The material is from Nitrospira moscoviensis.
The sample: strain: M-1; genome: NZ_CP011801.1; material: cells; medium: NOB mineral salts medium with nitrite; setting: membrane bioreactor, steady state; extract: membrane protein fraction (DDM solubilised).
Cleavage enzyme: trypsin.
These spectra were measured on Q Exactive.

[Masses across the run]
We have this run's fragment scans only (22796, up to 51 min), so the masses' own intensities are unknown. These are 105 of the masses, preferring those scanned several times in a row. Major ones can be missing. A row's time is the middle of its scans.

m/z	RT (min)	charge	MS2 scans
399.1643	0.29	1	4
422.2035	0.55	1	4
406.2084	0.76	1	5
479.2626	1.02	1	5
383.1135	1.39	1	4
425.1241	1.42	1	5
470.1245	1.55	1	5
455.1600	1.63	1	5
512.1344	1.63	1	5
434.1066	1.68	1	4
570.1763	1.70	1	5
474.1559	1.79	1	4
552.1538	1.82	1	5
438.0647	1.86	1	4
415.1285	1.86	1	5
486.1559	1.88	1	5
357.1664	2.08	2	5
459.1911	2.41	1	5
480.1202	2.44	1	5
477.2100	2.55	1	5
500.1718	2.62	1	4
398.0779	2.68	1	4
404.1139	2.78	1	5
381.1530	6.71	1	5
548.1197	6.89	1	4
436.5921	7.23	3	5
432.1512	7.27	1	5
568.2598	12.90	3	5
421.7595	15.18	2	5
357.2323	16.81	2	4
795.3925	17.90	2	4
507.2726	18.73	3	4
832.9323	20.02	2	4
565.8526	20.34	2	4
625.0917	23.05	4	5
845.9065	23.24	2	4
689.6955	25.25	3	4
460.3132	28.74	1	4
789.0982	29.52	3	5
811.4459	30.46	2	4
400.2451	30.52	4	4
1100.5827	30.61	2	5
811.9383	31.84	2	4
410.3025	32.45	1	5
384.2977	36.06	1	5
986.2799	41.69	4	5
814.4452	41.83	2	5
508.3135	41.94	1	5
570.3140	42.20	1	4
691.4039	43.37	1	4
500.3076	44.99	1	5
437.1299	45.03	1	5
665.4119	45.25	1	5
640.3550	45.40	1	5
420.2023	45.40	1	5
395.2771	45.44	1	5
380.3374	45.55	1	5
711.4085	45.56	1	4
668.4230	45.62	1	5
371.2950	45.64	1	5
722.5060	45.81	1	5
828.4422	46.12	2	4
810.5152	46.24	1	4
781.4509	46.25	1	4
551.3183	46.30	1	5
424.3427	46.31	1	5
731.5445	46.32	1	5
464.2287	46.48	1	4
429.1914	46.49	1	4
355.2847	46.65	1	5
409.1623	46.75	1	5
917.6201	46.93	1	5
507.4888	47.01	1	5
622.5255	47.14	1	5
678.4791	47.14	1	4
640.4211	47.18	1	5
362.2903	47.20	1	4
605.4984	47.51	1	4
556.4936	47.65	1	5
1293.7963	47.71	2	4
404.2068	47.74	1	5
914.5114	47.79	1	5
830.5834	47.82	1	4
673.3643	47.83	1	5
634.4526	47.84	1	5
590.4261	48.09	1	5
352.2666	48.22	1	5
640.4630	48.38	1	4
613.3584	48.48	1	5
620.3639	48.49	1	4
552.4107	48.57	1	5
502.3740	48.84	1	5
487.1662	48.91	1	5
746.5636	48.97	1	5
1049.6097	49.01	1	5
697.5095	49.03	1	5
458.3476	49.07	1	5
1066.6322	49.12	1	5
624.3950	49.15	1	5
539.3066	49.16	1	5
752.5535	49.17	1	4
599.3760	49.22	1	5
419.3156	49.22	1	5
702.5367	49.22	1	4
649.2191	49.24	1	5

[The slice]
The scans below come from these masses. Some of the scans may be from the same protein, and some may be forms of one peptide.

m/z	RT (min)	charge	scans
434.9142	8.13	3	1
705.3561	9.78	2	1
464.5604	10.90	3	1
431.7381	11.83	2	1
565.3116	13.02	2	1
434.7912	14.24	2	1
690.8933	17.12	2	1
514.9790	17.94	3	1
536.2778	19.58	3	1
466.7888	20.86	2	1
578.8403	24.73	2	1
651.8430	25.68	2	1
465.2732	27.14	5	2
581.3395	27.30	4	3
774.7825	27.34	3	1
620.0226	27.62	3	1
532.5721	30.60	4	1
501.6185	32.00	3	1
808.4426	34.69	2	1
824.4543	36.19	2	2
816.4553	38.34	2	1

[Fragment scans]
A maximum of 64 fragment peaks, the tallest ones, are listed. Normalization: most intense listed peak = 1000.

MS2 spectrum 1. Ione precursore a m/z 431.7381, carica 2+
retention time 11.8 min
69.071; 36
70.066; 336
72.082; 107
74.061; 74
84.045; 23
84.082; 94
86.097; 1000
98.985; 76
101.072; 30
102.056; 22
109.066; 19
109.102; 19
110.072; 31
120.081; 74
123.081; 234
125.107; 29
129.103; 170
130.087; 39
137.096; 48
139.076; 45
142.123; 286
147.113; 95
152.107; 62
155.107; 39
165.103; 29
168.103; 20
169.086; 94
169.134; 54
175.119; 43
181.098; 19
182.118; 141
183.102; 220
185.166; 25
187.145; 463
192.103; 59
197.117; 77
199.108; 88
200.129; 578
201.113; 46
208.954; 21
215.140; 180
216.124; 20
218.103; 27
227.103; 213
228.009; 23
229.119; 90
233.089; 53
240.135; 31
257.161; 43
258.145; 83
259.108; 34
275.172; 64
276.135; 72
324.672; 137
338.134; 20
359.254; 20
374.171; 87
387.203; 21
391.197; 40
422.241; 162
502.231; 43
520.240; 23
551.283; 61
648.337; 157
Explained peaks:
m/z 70.066: Imm-P
m/z 74.061: Imm-T
m/z 84.045: Imm-E-H2O
m/z 84.082: Imm-K-NH3
m/z 86.097: Imm-L/I
m/z 101.072: Imm-Q
m/z 102.056: Imm-E
m/z 120.081: Imm-F
m/z 129.103: y1-H2O
m/z 130.087: y1-NH3
m/z 147.113: y1
m/z 181.098: int(TP-H2O)
m/z 187.145: a2
m/z 199.108: int(TP)
m/z 215.140: b2
m/z 227.103: int(PE)
m/z 257.161: y2-H2O
m/z 258.145: y2-NH3
m/z 275.172: y2
m/z 276.135: int(FQ)
m/z 324.672: y5^2
m/z 374.171: int(PEF)
m/z 422.241: y3
m/z 502.231: int(PEFQ)
m/z 551.283: y4
m/z 648.337: y5
Candidate: ITPEFQK, 99%

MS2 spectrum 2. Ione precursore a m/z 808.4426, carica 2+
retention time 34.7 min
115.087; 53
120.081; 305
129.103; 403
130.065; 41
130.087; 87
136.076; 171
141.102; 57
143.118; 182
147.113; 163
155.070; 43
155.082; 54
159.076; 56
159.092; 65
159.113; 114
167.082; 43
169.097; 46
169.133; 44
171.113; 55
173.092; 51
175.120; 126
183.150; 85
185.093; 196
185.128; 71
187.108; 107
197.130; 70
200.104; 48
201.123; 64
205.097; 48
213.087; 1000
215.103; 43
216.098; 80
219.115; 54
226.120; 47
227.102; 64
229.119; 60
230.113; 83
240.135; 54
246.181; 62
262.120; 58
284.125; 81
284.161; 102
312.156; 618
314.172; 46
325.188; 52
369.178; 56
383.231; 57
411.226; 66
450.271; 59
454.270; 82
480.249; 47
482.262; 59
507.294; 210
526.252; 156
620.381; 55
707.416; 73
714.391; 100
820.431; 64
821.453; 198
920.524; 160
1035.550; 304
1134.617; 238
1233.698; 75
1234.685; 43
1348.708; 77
Explained peaks:
m/z 120.081: Imm-F
m/z 129.103: y1-H2O
m/z 130.087: y1-NH3
m/z 143.118: a2
m/z 147.113: y1
m/z 171.113: b2
m/z 246.181: y2
m/z 262.120: int(GGF)
m/z 312.156: int(PDV)
m/z 314.172: int(DVV)
m/z 411.226: y8^2
m/z 450.271: y4
m/z 454.270: a5
m/z 482.262: b5
m/z 507.294: y5
m/z 526.252: int(PDVVD)
m/z 620.381: y6
m/z 707.416: y7
m/z 821.453: y8
m/z 920.524: y9
m/z 1035.550: y10
m/z 1134.617: y11
m/z 1233.698: y12
m/z 1348.708: y13
Candidate: GLPDVVDVNSIGGFVK, 99%

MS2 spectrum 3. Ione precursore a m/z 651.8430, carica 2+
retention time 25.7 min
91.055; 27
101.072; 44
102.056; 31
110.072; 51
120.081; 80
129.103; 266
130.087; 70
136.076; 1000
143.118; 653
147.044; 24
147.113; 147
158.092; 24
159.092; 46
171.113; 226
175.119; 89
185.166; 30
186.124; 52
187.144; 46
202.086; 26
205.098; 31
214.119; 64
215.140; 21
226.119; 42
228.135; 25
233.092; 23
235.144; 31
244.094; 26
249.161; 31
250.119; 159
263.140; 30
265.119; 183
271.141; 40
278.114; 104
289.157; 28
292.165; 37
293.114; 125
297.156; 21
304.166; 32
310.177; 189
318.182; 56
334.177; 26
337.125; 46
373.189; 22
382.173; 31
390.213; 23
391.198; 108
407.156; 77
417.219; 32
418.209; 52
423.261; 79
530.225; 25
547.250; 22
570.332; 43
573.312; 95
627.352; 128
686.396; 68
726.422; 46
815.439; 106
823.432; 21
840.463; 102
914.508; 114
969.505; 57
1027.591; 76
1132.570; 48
Explained peaks:
m/z 102.056: Imm-E
m/z 120.081: Imm-F
m/z 129.103: y1-H2O
m/z 130.087: y1-NH3
m/z 136.076: Imm-Y
m/z 143.118: a2
m/z 147.113: y1
m/z 171.113: b2
m/z 186.124: int(NV-CO)
m/z 205.098: int(GF)
m/z 214.119: int(NV)
m/z 235.144: int(VY-CO)
m/z 244.094: int(EN)
m/z 263.140: int(VY)
m/z 265.119: int(YE-CO)
m/z 271.141: int(NVG)
m/z 292.165: y2-H2O
m/z 293.114: int(YE)
m/z 304.166: int(VGF)
m/z 310.177: y2
m/z 318.182: int(GFI)
m/z 334.177: b3
m/z 407.156: int(YEN)
m/z 418.209: int(NVGF)
m/z 423.261: y3
m/z 570.332: y4
m/z 627.352: y5
m/z 726.422: y6
m/z 823.432: y7-NH3
m/z 840.463: y7
m/z 969.505: y8
m/z 1132.570: y9
Candidate: AVYENVGFIYK, 99%

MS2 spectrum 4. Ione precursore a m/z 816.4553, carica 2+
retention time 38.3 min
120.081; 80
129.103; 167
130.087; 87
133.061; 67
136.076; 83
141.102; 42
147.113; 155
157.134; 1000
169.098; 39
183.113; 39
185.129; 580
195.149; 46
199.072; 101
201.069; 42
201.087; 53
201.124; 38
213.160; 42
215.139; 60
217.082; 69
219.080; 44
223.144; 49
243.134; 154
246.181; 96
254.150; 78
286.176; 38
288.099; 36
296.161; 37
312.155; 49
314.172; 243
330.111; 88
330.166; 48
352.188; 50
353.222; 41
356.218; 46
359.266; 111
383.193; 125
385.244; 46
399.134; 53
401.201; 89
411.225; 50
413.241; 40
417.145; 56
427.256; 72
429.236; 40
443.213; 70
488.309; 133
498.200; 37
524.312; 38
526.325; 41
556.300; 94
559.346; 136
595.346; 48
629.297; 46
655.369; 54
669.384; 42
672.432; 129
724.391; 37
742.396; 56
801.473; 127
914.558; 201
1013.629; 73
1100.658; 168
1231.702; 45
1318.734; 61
Explained peaks:
m/z 129.103: y1-H2O
m/z 130.087: y1-NH3
m/z 147.113: y1
m/z 157.134: a2
m/z 185.129: b2
m/z 199.072: int(ES-H2O)
m/z 201.069: int(SM-H2O)
m/z 201.087: int(AE)
m/z 213.160: int(VL)
m/z 215.139: int(IE-CO)
m/z 217.082: int(ES)
m/z 219.080: int(SM)
m/z 243.134: int(IE)
m/z 246.181: y2
m/z 286.176: a3
m/z 296.161: b3-H2O
m/z 312.155: int(IES-H2O)
m/z 314.172: b3
m/z 330.166: int(IES)
m/z 356.218: int(LEL)
m/z 359.266: y3
m/z 383.193: b4-H2O
m/z 401.201: b4
m/z 413.241: int(AELV)
m/z 427.256: int(LELA)
m/z 429.236: int(SVLE)
m/z 443.213: int(ELAE)
m/z 488.309: y4
m/z 559.346: y5
m/z 672.432: y6
m/z 724.391: y13^2
m/z 801.473: y7
m/z 914.558: y8
m/z 1013.629: y9
m/z 1100.658: y10
m/z 1231.702: y11
m/z 1318.734: y12
Candidate: AIESMSVLELAELVK, 99%

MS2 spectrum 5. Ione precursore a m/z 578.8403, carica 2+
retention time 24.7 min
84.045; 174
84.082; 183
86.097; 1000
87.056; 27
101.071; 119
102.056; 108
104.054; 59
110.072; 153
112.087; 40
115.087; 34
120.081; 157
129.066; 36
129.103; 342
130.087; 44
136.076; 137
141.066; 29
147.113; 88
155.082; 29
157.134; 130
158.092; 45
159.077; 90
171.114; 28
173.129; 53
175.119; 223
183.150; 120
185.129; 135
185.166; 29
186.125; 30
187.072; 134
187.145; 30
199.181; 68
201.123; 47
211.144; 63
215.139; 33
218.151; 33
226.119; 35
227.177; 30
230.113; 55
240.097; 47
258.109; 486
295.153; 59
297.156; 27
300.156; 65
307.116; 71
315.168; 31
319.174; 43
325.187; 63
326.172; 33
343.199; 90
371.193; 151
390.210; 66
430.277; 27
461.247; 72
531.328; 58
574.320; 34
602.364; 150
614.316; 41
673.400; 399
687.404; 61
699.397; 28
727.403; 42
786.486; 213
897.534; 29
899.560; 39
Explained peaks:
m/z 86.097: Imm-L/I
m/z 112.087: Imm-R-NH3
m/z 157.134: int(AL-CO)
m/z 158.092: y1-NH3
m/z 159.077: a2
m/z 175.119: y1
m/z 185.129: int(AL)
m/z 187.072: b2
m/z 199.181: int(LI-CO)
m/z 227.177: int(LI)
m/z 230.113: a3
m/z 240.097: b3-H2O
m/z 258.109: b3
m/z 300.156: int(DAL)
m/z 315.168: int(AATA)
m/z 343.199: a4
m/z 371.193: b4
m/z 430.277: y4
m/z 531.328: y5
m/z 602.364: y6
m/z 673.400: y7
m/z 727.403: b8
m/z 786.486: y8
Candidate: ADALIAATALAR, 99%

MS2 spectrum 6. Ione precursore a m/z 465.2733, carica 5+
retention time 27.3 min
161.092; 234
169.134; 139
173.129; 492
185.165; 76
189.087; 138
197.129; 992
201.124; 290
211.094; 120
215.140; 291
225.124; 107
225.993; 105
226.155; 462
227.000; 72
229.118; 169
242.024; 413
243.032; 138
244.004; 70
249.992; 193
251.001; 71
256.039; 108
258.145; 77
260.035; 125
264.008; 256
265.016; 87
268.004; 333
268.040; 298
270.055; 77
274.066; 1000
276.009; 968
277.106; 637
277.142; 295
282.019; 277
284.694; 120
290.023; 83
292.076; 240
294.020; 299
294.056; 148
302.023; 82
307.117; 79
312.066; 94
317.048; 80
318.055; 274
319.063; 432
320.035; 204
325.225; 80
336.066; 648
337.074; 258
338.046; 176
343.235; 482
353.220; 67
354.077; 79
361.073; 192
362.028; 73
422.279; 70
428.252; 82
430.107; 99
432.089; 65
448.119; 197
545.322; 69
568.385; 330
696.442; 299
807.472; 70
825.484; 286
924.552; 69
Explained peaks:
m/z 215.140: a2
m/z 225.124: b2-H2O
m/z 284.694: y5^2
m/z 325.225: y3-H2O
m/z 343.235: y3
m/z 568.385: y5
m/z 696.442: y7
m/z 807.472: y8-H2O
m/z 825.484: y8
m/z 924.552: y9
Candidate: ELTSLGLKEAKDLVEGAPKPVK, 60%; other, 40%

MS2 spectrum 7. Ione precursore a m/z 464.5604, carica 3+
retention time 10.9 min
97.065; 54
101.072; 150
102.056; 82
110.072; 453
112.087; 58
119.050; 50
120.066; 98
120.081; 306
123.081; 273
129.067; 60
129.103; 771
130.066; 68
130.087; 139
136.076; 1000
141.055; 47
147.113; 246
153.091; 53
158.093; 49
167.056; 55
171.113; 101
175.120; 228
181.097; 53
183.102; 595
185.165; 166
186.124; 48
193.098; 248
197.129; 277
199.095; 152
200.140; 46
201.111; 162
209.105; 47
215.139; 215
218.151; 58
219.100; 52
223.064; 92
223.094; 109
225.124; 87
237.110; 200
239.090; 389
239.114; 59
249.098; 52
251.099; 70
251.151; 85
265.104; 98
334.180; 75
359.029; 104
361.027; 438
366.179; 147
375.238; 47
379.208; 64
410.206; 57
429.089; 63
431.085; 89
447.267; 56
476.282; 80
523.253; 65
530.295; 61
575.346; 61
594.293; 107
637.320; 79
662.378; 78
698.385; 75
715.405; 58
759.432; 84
Explained peaks:
m/z 102.056: a1
m/z 110.072: Imm-H
m/z 129.103: y1-H2O
m/z 130.087: y1-NH3
m/z 136.076: Imm-Y
m/z 147.113: y1
m/z 200.140: y2-H2O
m/z 215.139: a2
m/z 218.151: y2
m/z 225.124: b2-H2O
m/z 334.180: y7-CH4SO^2
m/z 366.179: y7^2
m/z 523.253: y5
m/z 530.295: y6-CH4SO
m/z 594.293: y6
Candidate: ELGYPTHAGTM[Oxidation]AK, 90%

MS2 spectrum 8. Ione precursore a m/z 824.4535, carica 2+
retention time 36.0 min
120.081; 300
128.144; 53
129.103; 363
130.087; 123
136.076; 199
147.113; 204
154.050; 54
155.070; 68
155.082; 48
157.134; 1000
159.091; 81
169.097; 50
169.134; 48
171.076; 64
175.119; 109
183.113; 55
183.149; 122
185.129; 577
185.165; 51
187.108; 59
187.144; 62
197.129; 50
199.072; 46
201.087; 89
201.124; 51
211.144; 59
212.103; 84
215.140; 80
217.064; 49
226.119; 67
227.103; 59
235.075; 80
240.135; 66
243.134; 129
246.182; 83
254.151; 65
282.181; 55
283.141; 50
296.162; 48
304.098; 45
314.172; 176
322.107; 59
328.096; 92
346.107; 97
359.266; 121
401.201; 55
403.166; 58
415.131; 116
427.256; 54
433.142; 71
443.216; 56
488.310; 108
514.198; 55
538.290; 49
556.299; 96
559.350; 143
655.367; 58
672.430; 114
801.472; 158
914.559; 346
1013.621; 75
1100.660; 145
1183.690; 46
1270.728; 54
Compared with scan 4, the neutral mass is about 16.00 Da heavier. The peaks in common include that scan's y3, y4, y5, y6, y7, y8, y9 and y10.
Explained peaks:
m/z 129.103: y1-H2O
m/z 130.087: y1-NH3
m/z 147.113: y1
m/z 157.134: a2
m/z 169.097: int(SV-H2O)
m/z 185.129: b2
m/z 187.108: int(SV)
m/z 201.087: int(AE)
m/z 215.140: int(IE-CO)
m/z 217.064: int(SM[Oxidation]-H2O)
m/z 235.075: int(SM[Oxidation])
m/z 243.134: int(IE)
m/z 246.182: y2
m/z 296.162: b3-H2O
m/z 304.098: int(SM[Oxidation]S-H2O)
m/z 314.172: b3
m/z 322.107: int(SM[Oxidation]S)
m/z 359.266: y3
m/z 401.201: b4
m/z 427.256: int(LELA)
m/z 443.216: int(ELAE)
m/z 488.310: y4
m/z 559.350: y5
m/z 672.430: y6
m/z 801.472: y7
m/z 914.559: y8
m/z 1013.621: y9
m/z 1100.660: y10
m/z 1183.690: y11-CH4SO
m/z 1270.728: y12-CH4SO
Candidate: AIESM[Oxidation]SVLELAELVK, 99%

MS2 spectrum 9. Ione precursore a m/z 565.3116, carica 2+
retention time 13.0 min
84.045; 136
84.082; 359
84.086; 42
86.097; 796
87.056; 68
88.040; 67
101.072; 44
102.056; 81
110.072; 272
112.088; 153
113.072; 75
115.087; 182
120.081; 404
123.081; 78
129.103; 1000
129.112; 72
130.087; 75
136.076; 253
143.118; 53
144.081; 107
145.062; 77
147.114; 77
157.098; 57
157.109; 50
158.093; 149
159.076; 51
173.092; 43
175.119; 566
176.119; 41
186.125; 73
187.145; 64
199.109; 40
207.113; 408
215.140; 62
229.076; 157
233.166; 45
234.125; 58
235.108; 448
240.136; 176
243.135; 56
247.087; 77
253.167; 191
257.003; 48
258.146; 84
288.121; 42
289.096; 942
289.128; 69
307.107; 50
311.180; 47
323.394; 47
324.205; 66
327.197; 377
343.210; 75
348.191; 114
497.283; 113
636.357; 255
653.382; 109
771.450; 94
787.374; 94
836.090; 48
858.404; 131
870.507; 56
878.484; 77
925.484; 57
Explained peaks:
m/z 84.045: Imm-E-H2O
m/z 86.097: Imm-L/I
m/z 102.056: Imm-E
m/z 112.088: Imm-R-NH3
m/z 120.081: Imm-F
m/z 157.109: y1-H2O
m/z 158.093: y1-NH3
m/z 175.119: y1
m/z 207.113: a2
m/z 235.108: b2
m/z 327.197: y6^2
m/z 343.210: y3
m/z 348.191: b3
m/z 636.357: y6-NH3
m/z 653.382: y6
m/z 878.484: y8-NH3
Candidate: SFLEPGRPAR, 95%

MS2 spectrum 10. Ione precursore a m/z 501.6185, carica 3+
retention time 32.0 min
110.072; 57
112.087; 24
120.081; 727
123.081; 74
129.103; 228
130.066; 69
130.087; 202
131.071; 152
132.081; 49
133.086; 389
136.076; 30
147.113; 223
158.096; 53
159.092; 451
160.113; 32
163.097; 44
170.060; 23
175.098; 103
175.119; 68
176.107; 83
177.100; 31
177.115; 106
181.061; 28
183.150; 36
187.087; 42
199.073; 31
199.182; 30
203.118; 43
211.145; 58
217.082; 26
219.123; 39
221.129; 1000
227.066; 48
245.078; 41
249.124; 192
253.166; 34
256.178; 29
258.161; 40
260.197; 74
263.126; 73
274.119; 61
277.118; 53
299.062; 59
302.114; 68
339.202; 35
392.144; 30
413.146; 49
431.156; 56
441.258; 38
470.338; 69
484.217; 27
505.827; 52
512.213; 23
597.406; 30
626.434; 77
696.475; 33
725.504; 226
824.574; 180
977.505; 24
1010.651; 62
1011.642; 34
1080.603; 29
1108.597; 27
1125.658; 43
Explained peaks:
m/z 112.087: Imm-R-NH3
m/z 120.081: Imm-F
m/z 129.103: y1-H2O
m/z 130.087: y1-NH3
m/z 147.113: y1
m/z 159.092: Imm-W
m/z 183.150: int(PL-CO)
m/z 211.145: int(PL)
m/z 217.082: int(ED-CO)
m/z 221.129: a2
m/z 227.066: int(ED-H2O)
m/z 245.078: int(ED)
m/z 249.124: b2
m/z 256.178: int(VR)
m/z 260.197: y2
m/z 274.119: int(DW-CO)
m/z 277.118: int(FE)
m/z 302.114: int(DW)
m/z 392.144: int(FED)
m/z 413.146: int(EDW-H2O)
m/z 431.156: int(EDW)
m/z 470.338: y4
m/z 505.827: y8^2
m/z 626.434: y5
m/z 725.504: y6
m/z 824.574: y7
m/z 1010.651: y8
Candidate: TFEDWVVRPLLK, 99%

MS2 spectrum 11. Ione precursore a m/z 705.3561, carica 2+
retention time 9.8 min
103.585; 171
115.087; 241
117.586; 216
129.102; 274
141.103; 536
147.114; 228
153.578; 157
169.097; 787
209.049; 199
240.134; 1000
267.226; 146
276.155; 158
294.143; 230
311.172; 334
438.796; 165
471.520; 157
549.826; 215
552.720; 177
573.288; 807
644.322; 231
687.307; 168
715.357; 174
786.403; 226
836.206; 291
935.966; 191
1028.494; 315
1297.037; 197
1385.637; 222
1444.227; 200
Explained peaks:
m/z 115.087: a2
m/z 129.102: y1-H2O
m/z 141.103: int(AP-CO)
m/z 147.114: y1
m/z 169.097: int(AP)
m/z 240.134: b3
m/z 276.155: y2
m/z 311.172: b4
m/z 573.288: y5
m/z 644.322: y6
m/z 715.357: y7
m/z 786.403: y8
m/z 1028.494: y12
Candidate: AAPAAGGGAAAAPAEEK, 95%

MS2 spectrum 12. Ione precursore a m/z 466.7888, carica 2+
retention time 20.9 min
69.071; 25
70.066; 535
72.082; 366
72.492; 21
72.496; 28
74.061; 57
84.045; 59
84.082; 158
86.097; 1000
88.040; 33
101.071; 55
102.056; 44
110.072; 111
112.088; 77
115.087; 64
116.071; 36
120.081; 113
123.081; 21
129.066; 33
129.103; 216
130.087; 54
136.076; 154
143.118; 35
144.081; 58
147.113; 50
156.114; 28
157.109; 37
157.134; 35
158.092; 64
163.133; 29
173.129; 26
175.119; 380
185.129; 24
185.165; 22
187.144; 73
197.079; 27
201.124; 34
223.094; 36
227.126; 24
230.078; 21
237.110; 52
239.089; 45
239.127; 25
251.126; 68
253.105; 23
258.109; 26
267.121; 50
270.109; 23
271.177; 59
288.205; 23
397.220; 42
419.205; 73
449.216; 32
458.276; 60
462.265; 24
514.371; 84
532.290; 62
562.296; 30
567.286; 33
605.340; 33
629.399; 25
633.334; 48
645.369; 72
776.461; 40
Explained peaks:
m/z 86.097: Imm-L/I
m/z 88.040: Imm-D
m/z 112.088: Imm-R-NH3
m/z 120.081: Imm-F
m/z 157.109: y1-H2O
m/z 158.092: y1-NH3
m/z 175.119: y1
m/z 271.177: y2-NH3
m/z 288.205: y2
m/z 419.205: b3
m/z 458.276: prec-NH3^2
m/z 514.371: y4
m/z 532.290: b4
m/z 629.399: y5
m/z 645.369: b5
m/z 776.461: y6
Candidate: RFDLILR, 99%

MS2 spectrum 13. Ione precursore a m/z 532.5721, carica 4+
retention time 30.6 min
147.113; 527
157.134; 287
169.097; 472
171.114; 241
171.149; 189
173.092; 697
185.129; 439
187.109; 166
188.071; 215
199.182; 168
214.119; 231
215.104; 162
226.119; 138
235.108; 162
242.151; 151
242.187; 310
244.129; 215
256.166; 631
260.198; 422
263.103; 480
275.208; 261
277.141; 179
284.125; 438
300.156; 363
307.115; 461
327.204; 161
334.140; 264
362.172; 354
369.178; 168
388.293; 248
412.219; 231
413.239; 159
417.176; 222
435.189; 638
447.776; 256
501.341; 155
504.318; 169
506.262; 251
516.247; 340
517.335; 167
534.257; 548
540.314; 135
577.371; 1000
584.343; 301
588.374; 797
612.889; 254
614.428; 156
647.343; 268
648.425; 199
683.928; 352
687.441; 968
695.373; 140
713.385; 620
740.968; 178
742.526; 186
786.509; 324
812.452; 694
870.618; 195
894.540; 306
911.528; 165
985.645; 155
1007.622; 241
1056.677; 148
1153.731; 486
Explained peaks:
m/z 147.113: y1
m/z 173.092: b2
m/z 214.119: int(AAA)
m/z 242.187: y2-H2O
m/z 256.166: int(LAA)
m/z 260.198: y2
m/z 284.125: int(PAD)
m/z 327.204: int(LAAA)
m/z 334.140: int(AFD)
m/z 362.172: int(FDV)
m/z 412.219: int(PADK)
m/z 417.176: b4-H2O
m/z 435.189: b4
m/z 501.341: y4
m/z 506.262: a5
m/z 516.247: b5-H2O
m/z 534.257: b5
m/z 540.314: int(PADKK)
m/z 577.371: y10^2
m/z 612.889: y11^2
m/z 614.428: y5
m/z 647.343: b6
m/z 683.928: y13^2
m/z 742.526: y6
m/z 870.618: y7
m/z 985.645: y8
m/z 1056.677: y9
m/z 1153.731: y10
Candidate: TAFDVILAAAPADKKIQIIK as its M+1 isotope, 99%

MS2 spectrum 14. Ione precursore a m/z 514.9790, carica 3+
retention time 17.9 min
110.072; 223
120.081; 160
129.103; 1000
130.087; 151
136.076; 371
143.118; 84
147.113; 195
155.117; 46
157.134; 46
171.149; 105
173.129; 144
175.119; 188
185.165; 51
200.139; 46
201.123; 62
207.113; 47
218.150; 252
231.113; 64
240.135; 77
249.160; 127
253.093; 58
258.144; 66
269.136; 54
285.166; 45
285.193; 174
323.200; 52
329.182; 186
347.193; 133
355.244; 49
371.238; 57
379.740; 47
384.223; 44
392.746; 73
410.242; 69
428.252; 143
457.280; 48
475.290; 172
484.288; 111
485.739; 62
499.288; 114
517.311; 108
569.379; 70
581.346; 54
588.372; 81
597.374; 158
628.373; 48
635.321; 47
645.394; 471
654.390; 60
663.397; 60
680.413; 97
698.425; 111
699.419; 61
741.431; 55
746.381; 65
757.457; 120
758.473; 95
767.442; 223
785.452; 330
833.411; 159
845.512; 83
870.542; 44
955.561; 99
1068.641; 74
Explained peaks:
m/z 129.103: y1-H2O
m/z 130.087: y1-NH3
m/z 147.113: y1
m/z 171.149: a2
m/z 200.139: y2-H2O
m/z 201.123: y2-NH3
m/z 218.150: y2
m/z 240.135: int(KE-H2O)
m/z 258.144: int(KE)
m/z 323.200: y6^2
m/z 329.182: y3-H2O
m/z 347.193: y3
m/z 355.244: b3
m/z 379.740: y7^2
m/z 384.223: b7-H2O^2
m/z 428.252: int(GLKE)
m/z 457.280: y4-H2O
m/z 475.290: y4
m/z 484.288: b4
m/z 569.379: a5
m/z 588.372: y5
m/z 597.374: b5
m/z 628.373: y6-NH3
m/z 645.394: y6
m/z 654.390: b12-H2O^2
m/z 663.397: b12^2
m/z 680.413: b6-H2O
m/z 698.425: b6
m/z 757.457: a7
m/z 758.473: y7
m/z 767.442: b7-H2O
m/z 785.452: b7
m/z 845.512: y8
m/z 955.561: b9
m/z 1068.641: b10
Candidate: VVRELTSLGLKEAK, 99%

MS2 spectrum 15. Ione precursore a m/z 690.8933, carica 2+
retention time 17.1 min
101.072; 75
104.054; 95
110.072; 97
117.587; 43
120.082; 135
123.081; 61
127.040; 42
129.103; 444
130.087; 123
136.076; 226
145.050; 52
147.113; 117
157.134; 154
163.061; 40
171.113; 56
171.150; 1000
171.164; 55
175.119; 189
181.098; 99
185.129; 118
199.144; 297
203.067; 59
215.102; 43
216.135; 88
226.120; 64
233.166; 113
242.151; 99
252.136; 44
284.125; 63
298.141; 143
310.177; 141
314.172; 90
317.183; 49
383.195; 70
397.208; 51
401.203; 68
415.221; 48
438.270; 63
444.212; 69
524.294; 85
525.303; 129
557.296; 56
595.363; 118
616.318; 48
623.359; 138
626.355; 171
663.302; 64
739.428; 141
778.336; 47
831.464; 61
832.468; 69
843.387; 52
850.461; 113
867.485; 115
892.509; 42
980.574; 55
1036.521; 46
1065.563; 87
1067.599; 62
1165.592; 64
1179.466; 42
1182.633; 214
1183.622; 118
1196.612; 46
Explained peaks:
m/z 101.072: Imm-Q
m/z 129.103: y1-H2O
m/z 130.087: y1-NH3
m/z 136.076: Imm-Y
m/z 147.113: y1
m/z 171.150: a2
m/z 199.144: b2
m/z 203.067: int(DS)
m/z 215.102: int(VD)
m/z 216.135: int(SK)
m/z 242.151: int(LQ)
m/z 310.177: y2
m/z 314.172: b3
m/z 317.183: int(TSK)
m/z 383.195: b4-H2O
m/z 401.203: b4
m/z 415.221: int(VDSL)
m/z 438.270: y3
m/z 444.212: int(DSLQ)
m/z 525.303: y4
m/z 626.355: y5
m/z 739.428: y6
m/z 850.461: y7-NH3
m/z 867.485: y7
m/z 980.574: y8
m/z 1067.599: y9
m/z 1165.592: y10-NH3
m/z 1182.633: y10
Candidate: VVDSLQLTSKYK, 99%

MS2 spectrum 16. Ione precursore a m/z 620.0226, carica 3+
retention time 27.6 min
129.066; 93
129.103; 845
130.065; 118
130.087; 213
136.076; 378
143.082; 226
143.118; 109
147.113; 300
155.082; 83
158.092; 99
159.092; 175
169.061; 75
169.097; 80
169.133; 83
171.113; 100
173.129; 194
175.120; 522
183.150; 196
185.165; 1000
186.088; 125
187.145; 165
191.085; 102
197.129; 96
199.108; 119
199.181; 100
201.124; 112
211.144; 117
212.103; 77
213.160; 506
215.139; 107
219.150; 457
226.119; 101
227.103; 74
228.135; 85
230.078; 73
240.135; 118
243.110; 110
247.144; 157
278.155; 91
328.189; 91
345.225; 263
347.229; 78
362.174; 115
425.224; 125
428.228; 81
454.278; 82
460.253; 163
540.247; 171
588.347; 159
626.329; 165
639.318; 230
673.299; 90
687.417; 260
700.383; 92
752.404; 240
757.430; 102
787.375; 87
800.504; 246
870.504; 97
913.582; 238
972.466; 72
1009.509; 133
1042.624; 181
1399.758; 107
Explained peaks:
m/z 158.092: y1-NH3
m/z 175.120: y1
m/z 185.165: a2
m/z 213.160: b2
m/z 345.225: y3
m/z 362.174: int(FVD)
m/z 460.253: y4
m/z 588.347: y5
m/z 687.417: y6
m/z 700.383: y12^2
m/z 800.504: y7
m/z 913.582: y8
m/z 1042.624: y9
m/z 1399.758: y12
Candidate: IVFVDNQELIVKDAVR, 99%

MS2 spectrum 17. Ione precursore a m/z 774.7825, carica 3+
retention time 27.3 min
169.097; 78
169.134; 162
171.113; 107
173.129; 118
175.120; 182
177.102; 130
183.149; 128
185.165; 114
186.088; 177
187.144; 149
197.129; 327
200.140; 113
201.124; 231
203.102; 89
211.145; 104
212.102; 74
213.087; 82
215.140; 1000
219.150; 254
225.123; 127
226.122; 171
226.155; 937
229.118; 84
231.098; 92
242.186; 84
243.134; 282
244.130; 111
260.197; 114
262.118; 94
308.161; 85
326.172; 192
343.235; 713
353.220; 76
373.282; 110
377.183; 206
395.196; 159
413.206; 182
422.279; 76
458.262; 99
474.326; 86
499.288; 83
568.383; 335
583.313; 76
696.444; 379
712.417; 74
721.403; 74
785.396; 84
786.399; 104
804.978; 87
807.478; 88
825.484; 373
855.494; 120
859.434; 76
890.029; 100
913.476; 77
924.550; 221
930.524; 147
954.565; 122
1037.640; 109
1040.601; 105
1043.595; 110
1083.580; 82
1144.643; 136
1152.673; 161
Explained peaks:
m/z 169.097: int(AP)
m/z 169.134: int(PV-CO)
m/z 171.113: int(LG)
m/z 173.129: int(SL-CO)
m/z 197.129: int(PV)
m/z 200.140: int(AK)
m/z 201.124: int(SL)
m/z 215.140: a2
m/z 225.123: b2-H2O
m/z 226.122: int(GAP)
m/z 226.155: int(PK)
m/z 229.118: int(DL)
m/z 242.186: int(LK)
m/z 243.134: b2
m/z 244.130: int(KD)
m/z 326.172: b3-H2O
m/z 343.235: y3
m/z 413.206: b4-H2O
m/z 422.279: int(PKPV)
m/z 568.383: y5
m/z 583.313: b6-H2O
m/z 696.444: y7
m/z 804.978: y15^2
m/z 807.478: y8-H2O
m/z 825.484: y8
m/z 890.029: y17^2
m/z 924.550: y9
m/z 1037.640: y10
m/z 1040.601: y20^2
m/z 1152.673: y11
Candidate: ELTSLGLKEAKDLVEGAPKPVK, 90%

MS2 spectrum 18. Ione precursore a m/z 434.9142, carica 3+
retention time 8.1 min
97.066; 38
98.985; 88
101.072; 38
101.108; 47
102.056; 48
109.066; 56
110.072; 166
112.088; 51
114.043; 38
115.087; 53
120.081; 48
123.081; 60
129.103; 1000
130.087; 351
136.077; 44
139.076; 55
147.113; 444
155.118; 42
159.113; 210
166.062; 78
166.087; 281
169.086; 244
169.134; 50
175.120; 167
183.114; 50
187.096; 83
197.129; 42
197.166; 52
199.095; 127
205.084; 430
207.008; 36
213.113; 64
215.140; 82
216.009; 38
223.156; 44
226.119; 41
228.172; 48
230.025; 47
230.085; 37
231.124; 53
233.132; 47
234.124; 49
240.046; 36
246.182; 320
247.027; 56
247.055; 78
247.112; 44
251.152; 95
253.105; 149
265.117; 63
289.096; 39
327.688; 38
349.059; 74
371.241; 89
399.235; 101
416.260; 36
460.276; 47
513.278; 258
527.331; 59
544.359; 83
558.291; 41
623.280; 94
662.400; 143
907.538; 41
Explained peaks:
m/z 101.108: a1
m/z 102.056: Imm-E
m/z 129.103: y1-H2O
m/z 130.087: y1-NH3
m/z 147.113: y1
m/z 228.172: y2-H2O
m/z 246.182: y2
m/z 460.276: y4
Candidate: KLEESGAKVDVK, 90%

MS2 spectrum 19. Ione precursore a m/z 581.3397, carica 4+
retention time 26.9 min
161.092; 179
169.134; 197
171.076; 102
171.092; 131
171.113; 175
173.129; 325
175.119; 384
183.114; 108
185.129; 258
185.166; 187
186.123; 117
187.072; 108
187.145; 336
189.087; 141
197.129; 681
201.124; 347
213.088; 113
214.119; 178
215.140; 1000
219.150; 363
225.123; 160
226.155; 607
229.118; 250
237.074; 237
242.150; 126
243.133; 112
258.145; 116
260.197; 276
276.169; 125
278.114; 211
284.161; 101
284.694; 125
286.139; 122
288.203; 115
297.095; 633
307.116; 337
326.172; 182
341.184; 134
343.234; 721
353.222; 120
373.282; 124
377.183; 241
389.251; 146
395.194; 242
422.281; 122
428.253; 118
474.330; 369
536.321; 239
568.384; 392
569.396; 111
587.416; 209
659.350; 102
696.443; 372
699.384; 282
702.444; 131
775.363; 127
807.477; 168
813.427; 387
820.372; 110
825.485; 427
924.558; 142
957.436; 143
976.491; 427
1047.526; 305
The same neutral mass as scan 17, in a different charge state and at about the same time. Recurring here: that scan's b2, y3, y5, y7, y8 and y9.
Explained peaks:
m/z 215.140: a2
m/z 225.123: b2-H2O
m/z 243.133: b2
m/z 258.145: int(SLG)
m/z 284.694: y5^2
m/z 286.139: int(VEG)
m/z 326.172: b3-H2O
m/z 343.234: y3
m/z 422.281: int(PKPV)
m/z 428.253: int(GLKE)
m/z 568.384: y5
m/z 696.443: y7
m/z 807.477: y8-H2O
m/z 825.485: y8
m/z 924.558: y9
Candidate: ELTSLGLKEAKDLVEGAPKPVK, 90%

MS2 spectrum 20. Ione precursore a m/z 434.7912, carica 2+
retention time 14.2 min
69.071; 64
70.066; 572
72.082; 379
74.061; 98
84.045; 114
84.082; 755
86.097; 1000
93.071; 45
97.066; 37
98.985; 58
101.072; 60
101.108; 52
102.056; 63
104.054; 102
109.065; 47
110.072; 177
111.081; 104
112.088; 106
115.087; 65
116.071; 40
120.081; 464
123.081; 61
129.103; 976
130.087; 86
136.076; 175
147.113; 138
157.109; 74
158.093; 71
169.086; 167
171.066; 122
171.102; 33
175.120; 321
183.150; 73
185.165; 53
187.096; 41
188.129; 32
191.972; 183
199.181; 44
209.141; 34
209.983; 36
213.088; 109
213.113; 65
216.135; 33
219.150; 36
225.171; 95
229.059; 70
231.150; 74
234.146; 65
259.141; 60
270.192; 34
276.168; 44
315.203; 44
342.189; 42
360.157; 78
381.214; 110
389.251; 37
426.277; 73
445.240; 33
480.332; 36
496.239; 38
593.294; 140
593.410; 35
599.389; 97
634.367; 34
Explained peaks:
m/z 70.066: Imm-P
m/z 74.061: Imm-T
m/z 86.097: Imm-L/I
m/z 112.088: Imm-R-NH3
m/z 157.109: y1-H2O
m/z 158.093: y1-NH3
m/z 175.120: y1
m/z 259.141: y2-NH3
m/z 270.192: b2
m/z 276.168: y2
m/z 389.251: y3
m/z 426.277: prec-NH3^2
m/z 480.332: b4
m/z 593.410: b5
m/z 599.389: y5
Candidate: RLPLLTR, 90%

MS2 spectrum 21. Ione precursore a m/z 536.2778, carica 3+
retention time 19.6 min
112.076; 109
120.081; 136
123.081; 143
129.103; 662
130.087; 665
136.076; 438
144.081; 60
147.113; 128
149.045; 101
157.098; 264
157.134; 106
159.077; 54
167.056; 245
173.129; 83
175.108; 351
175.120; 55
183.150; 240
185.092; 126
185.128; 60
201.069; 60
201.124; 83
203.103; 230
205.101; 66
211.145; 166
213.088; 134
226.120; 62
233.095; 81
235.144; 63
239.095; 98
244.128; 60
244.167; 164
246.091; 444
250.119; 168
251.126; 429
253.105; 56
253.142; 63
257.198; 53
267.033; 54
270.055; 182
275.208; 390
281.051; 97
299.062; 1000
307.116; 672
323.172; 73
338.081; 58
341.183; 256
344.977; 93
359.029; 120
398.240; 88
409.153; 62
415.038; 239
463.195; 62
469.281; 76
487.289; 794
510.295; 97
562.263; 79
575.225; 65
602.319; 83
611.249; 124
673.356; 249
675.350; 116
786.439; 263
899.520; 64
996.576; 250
Explained peaks:
m/z 129.103: y1-H2O
m/z 130.087: y1-NH3
m/z 136.076: Imm-Y
m/z 147.113: y1
m/z 175.108: a2
m/z 185.092: b2-H2O
m/z 203.103: b2
m/z 235.144: y4-H2O^2
m/z 257.198: y2-H2O
m/z 275.208: y2
m/z 341.183: int(PDK)
m/z 409.153: int(MNY)
m/z 469.281: y4-H2O
m/z 487.289: y4
m/z 510.295: int(PIIAD)
m/z 602.319: y5
m/z 611.249: b5
m/z 673.356: y6
m/z 786.439: y7
m/z 899.520: y8
m/z 996.576: y9
Candidate: TTMNYPIIADPDKK, 99%

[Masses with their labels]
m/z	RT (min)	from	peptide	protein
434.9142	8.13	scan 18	KLEESGAKVDVK	rplJL
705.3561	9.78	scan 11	AAPAAGGGAAAAPAEEK	rplJL
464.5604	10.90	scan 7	ELGYPTHAGTM[Oxidation]AK	Putative nitrate ABC transporter, nitrate binding protein NrtA (A0A0K2GA00)
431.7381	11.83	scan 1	ITPEFQK	bcp3
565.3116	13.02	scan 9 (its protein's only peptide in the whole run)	SFLEPGRPAR	lpxK (rests on one peptide)
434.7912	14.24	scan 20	RLPLLTR	vapC
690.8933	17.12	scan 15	VVDSLQLTSKYK	bcp3
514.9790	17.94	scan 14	VVRELTSLGLKEAK	rplJL
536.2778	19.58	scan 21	TTMNYPIIADPDKK	bcp3
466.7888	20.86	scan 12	RFDLILR	czcA
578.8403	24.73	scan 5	ADALIAATALAR	vapC
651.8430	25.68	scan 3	AVYENVGFIYK	Putative nitrate ABC transporter, nitrate binding protein NrtA (A0A0K2GA00)
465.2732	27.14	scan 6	ELTSLGLKEAKDLVEGAPKPVK (uncertain)	rplJL, if the peptide is right
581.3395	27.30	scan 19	ELTSLGLKEAKDLVEGAPKPVK	rplJL
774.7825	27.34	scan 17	ELTSLGLKEAKDLVEGAPKPVK	rplJL
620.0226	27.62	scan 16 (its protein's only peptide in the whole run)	IVFVDNQELIVKDAVR	Uncharacterized protein (A0A0K2GF33) (rests on one peptide)
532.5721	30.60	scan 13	TAFDVILAAAPADKKIQIIK as its M+1 isotope	rplJL
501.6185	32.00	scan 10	TFEDWVVRPLLK	czcA
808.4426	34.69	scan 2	GLPDVVDVNSIGGFVK	czcA
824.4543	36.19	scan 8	AIESM[Oxidation]SVLELAELVK	rplJL
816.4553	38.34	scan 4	AIESMSVLELAELVK	rplJL

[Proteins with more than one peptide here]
- Scans 1, 15 and 21: 3 peptides of Peroxiredoxin (bcp3, A0A0K2GCR5). These scans cover residues 55-61, 90-103 and 153-164 of its 211 residues.
- Scans 2, 10 and 12: 3 peptides of Cation efflux system protein CzcA (czcA, A0A0K2GDU9). These scans cover residues 165-192 and 765-771 of its 1055 residues.
- Scans 3 and 7: 2 peptides of Putative nitrate ABC transporter, nitrate binding protein NrtA (NITMOv2_1271, A0A0K2GA00). These scans cover residues 271-281 and 420-432 of its 458 residues.
- Scans 4, 8, 11, 13, 14, 17, 18 and 19: 6 peptides of Multifunctional fusion protein (rplJL, A0A0K2G9H7). These scans cover residues 194-208, 226-287 and 301-312 of its 312 residues. Scan 6 may belong here too.
- Scans 5 and 20: 2 peptides of Ribonuclease VapC (vapC, A0A0K2G8M8). These scans cover residues 90-108 of its 124 residues.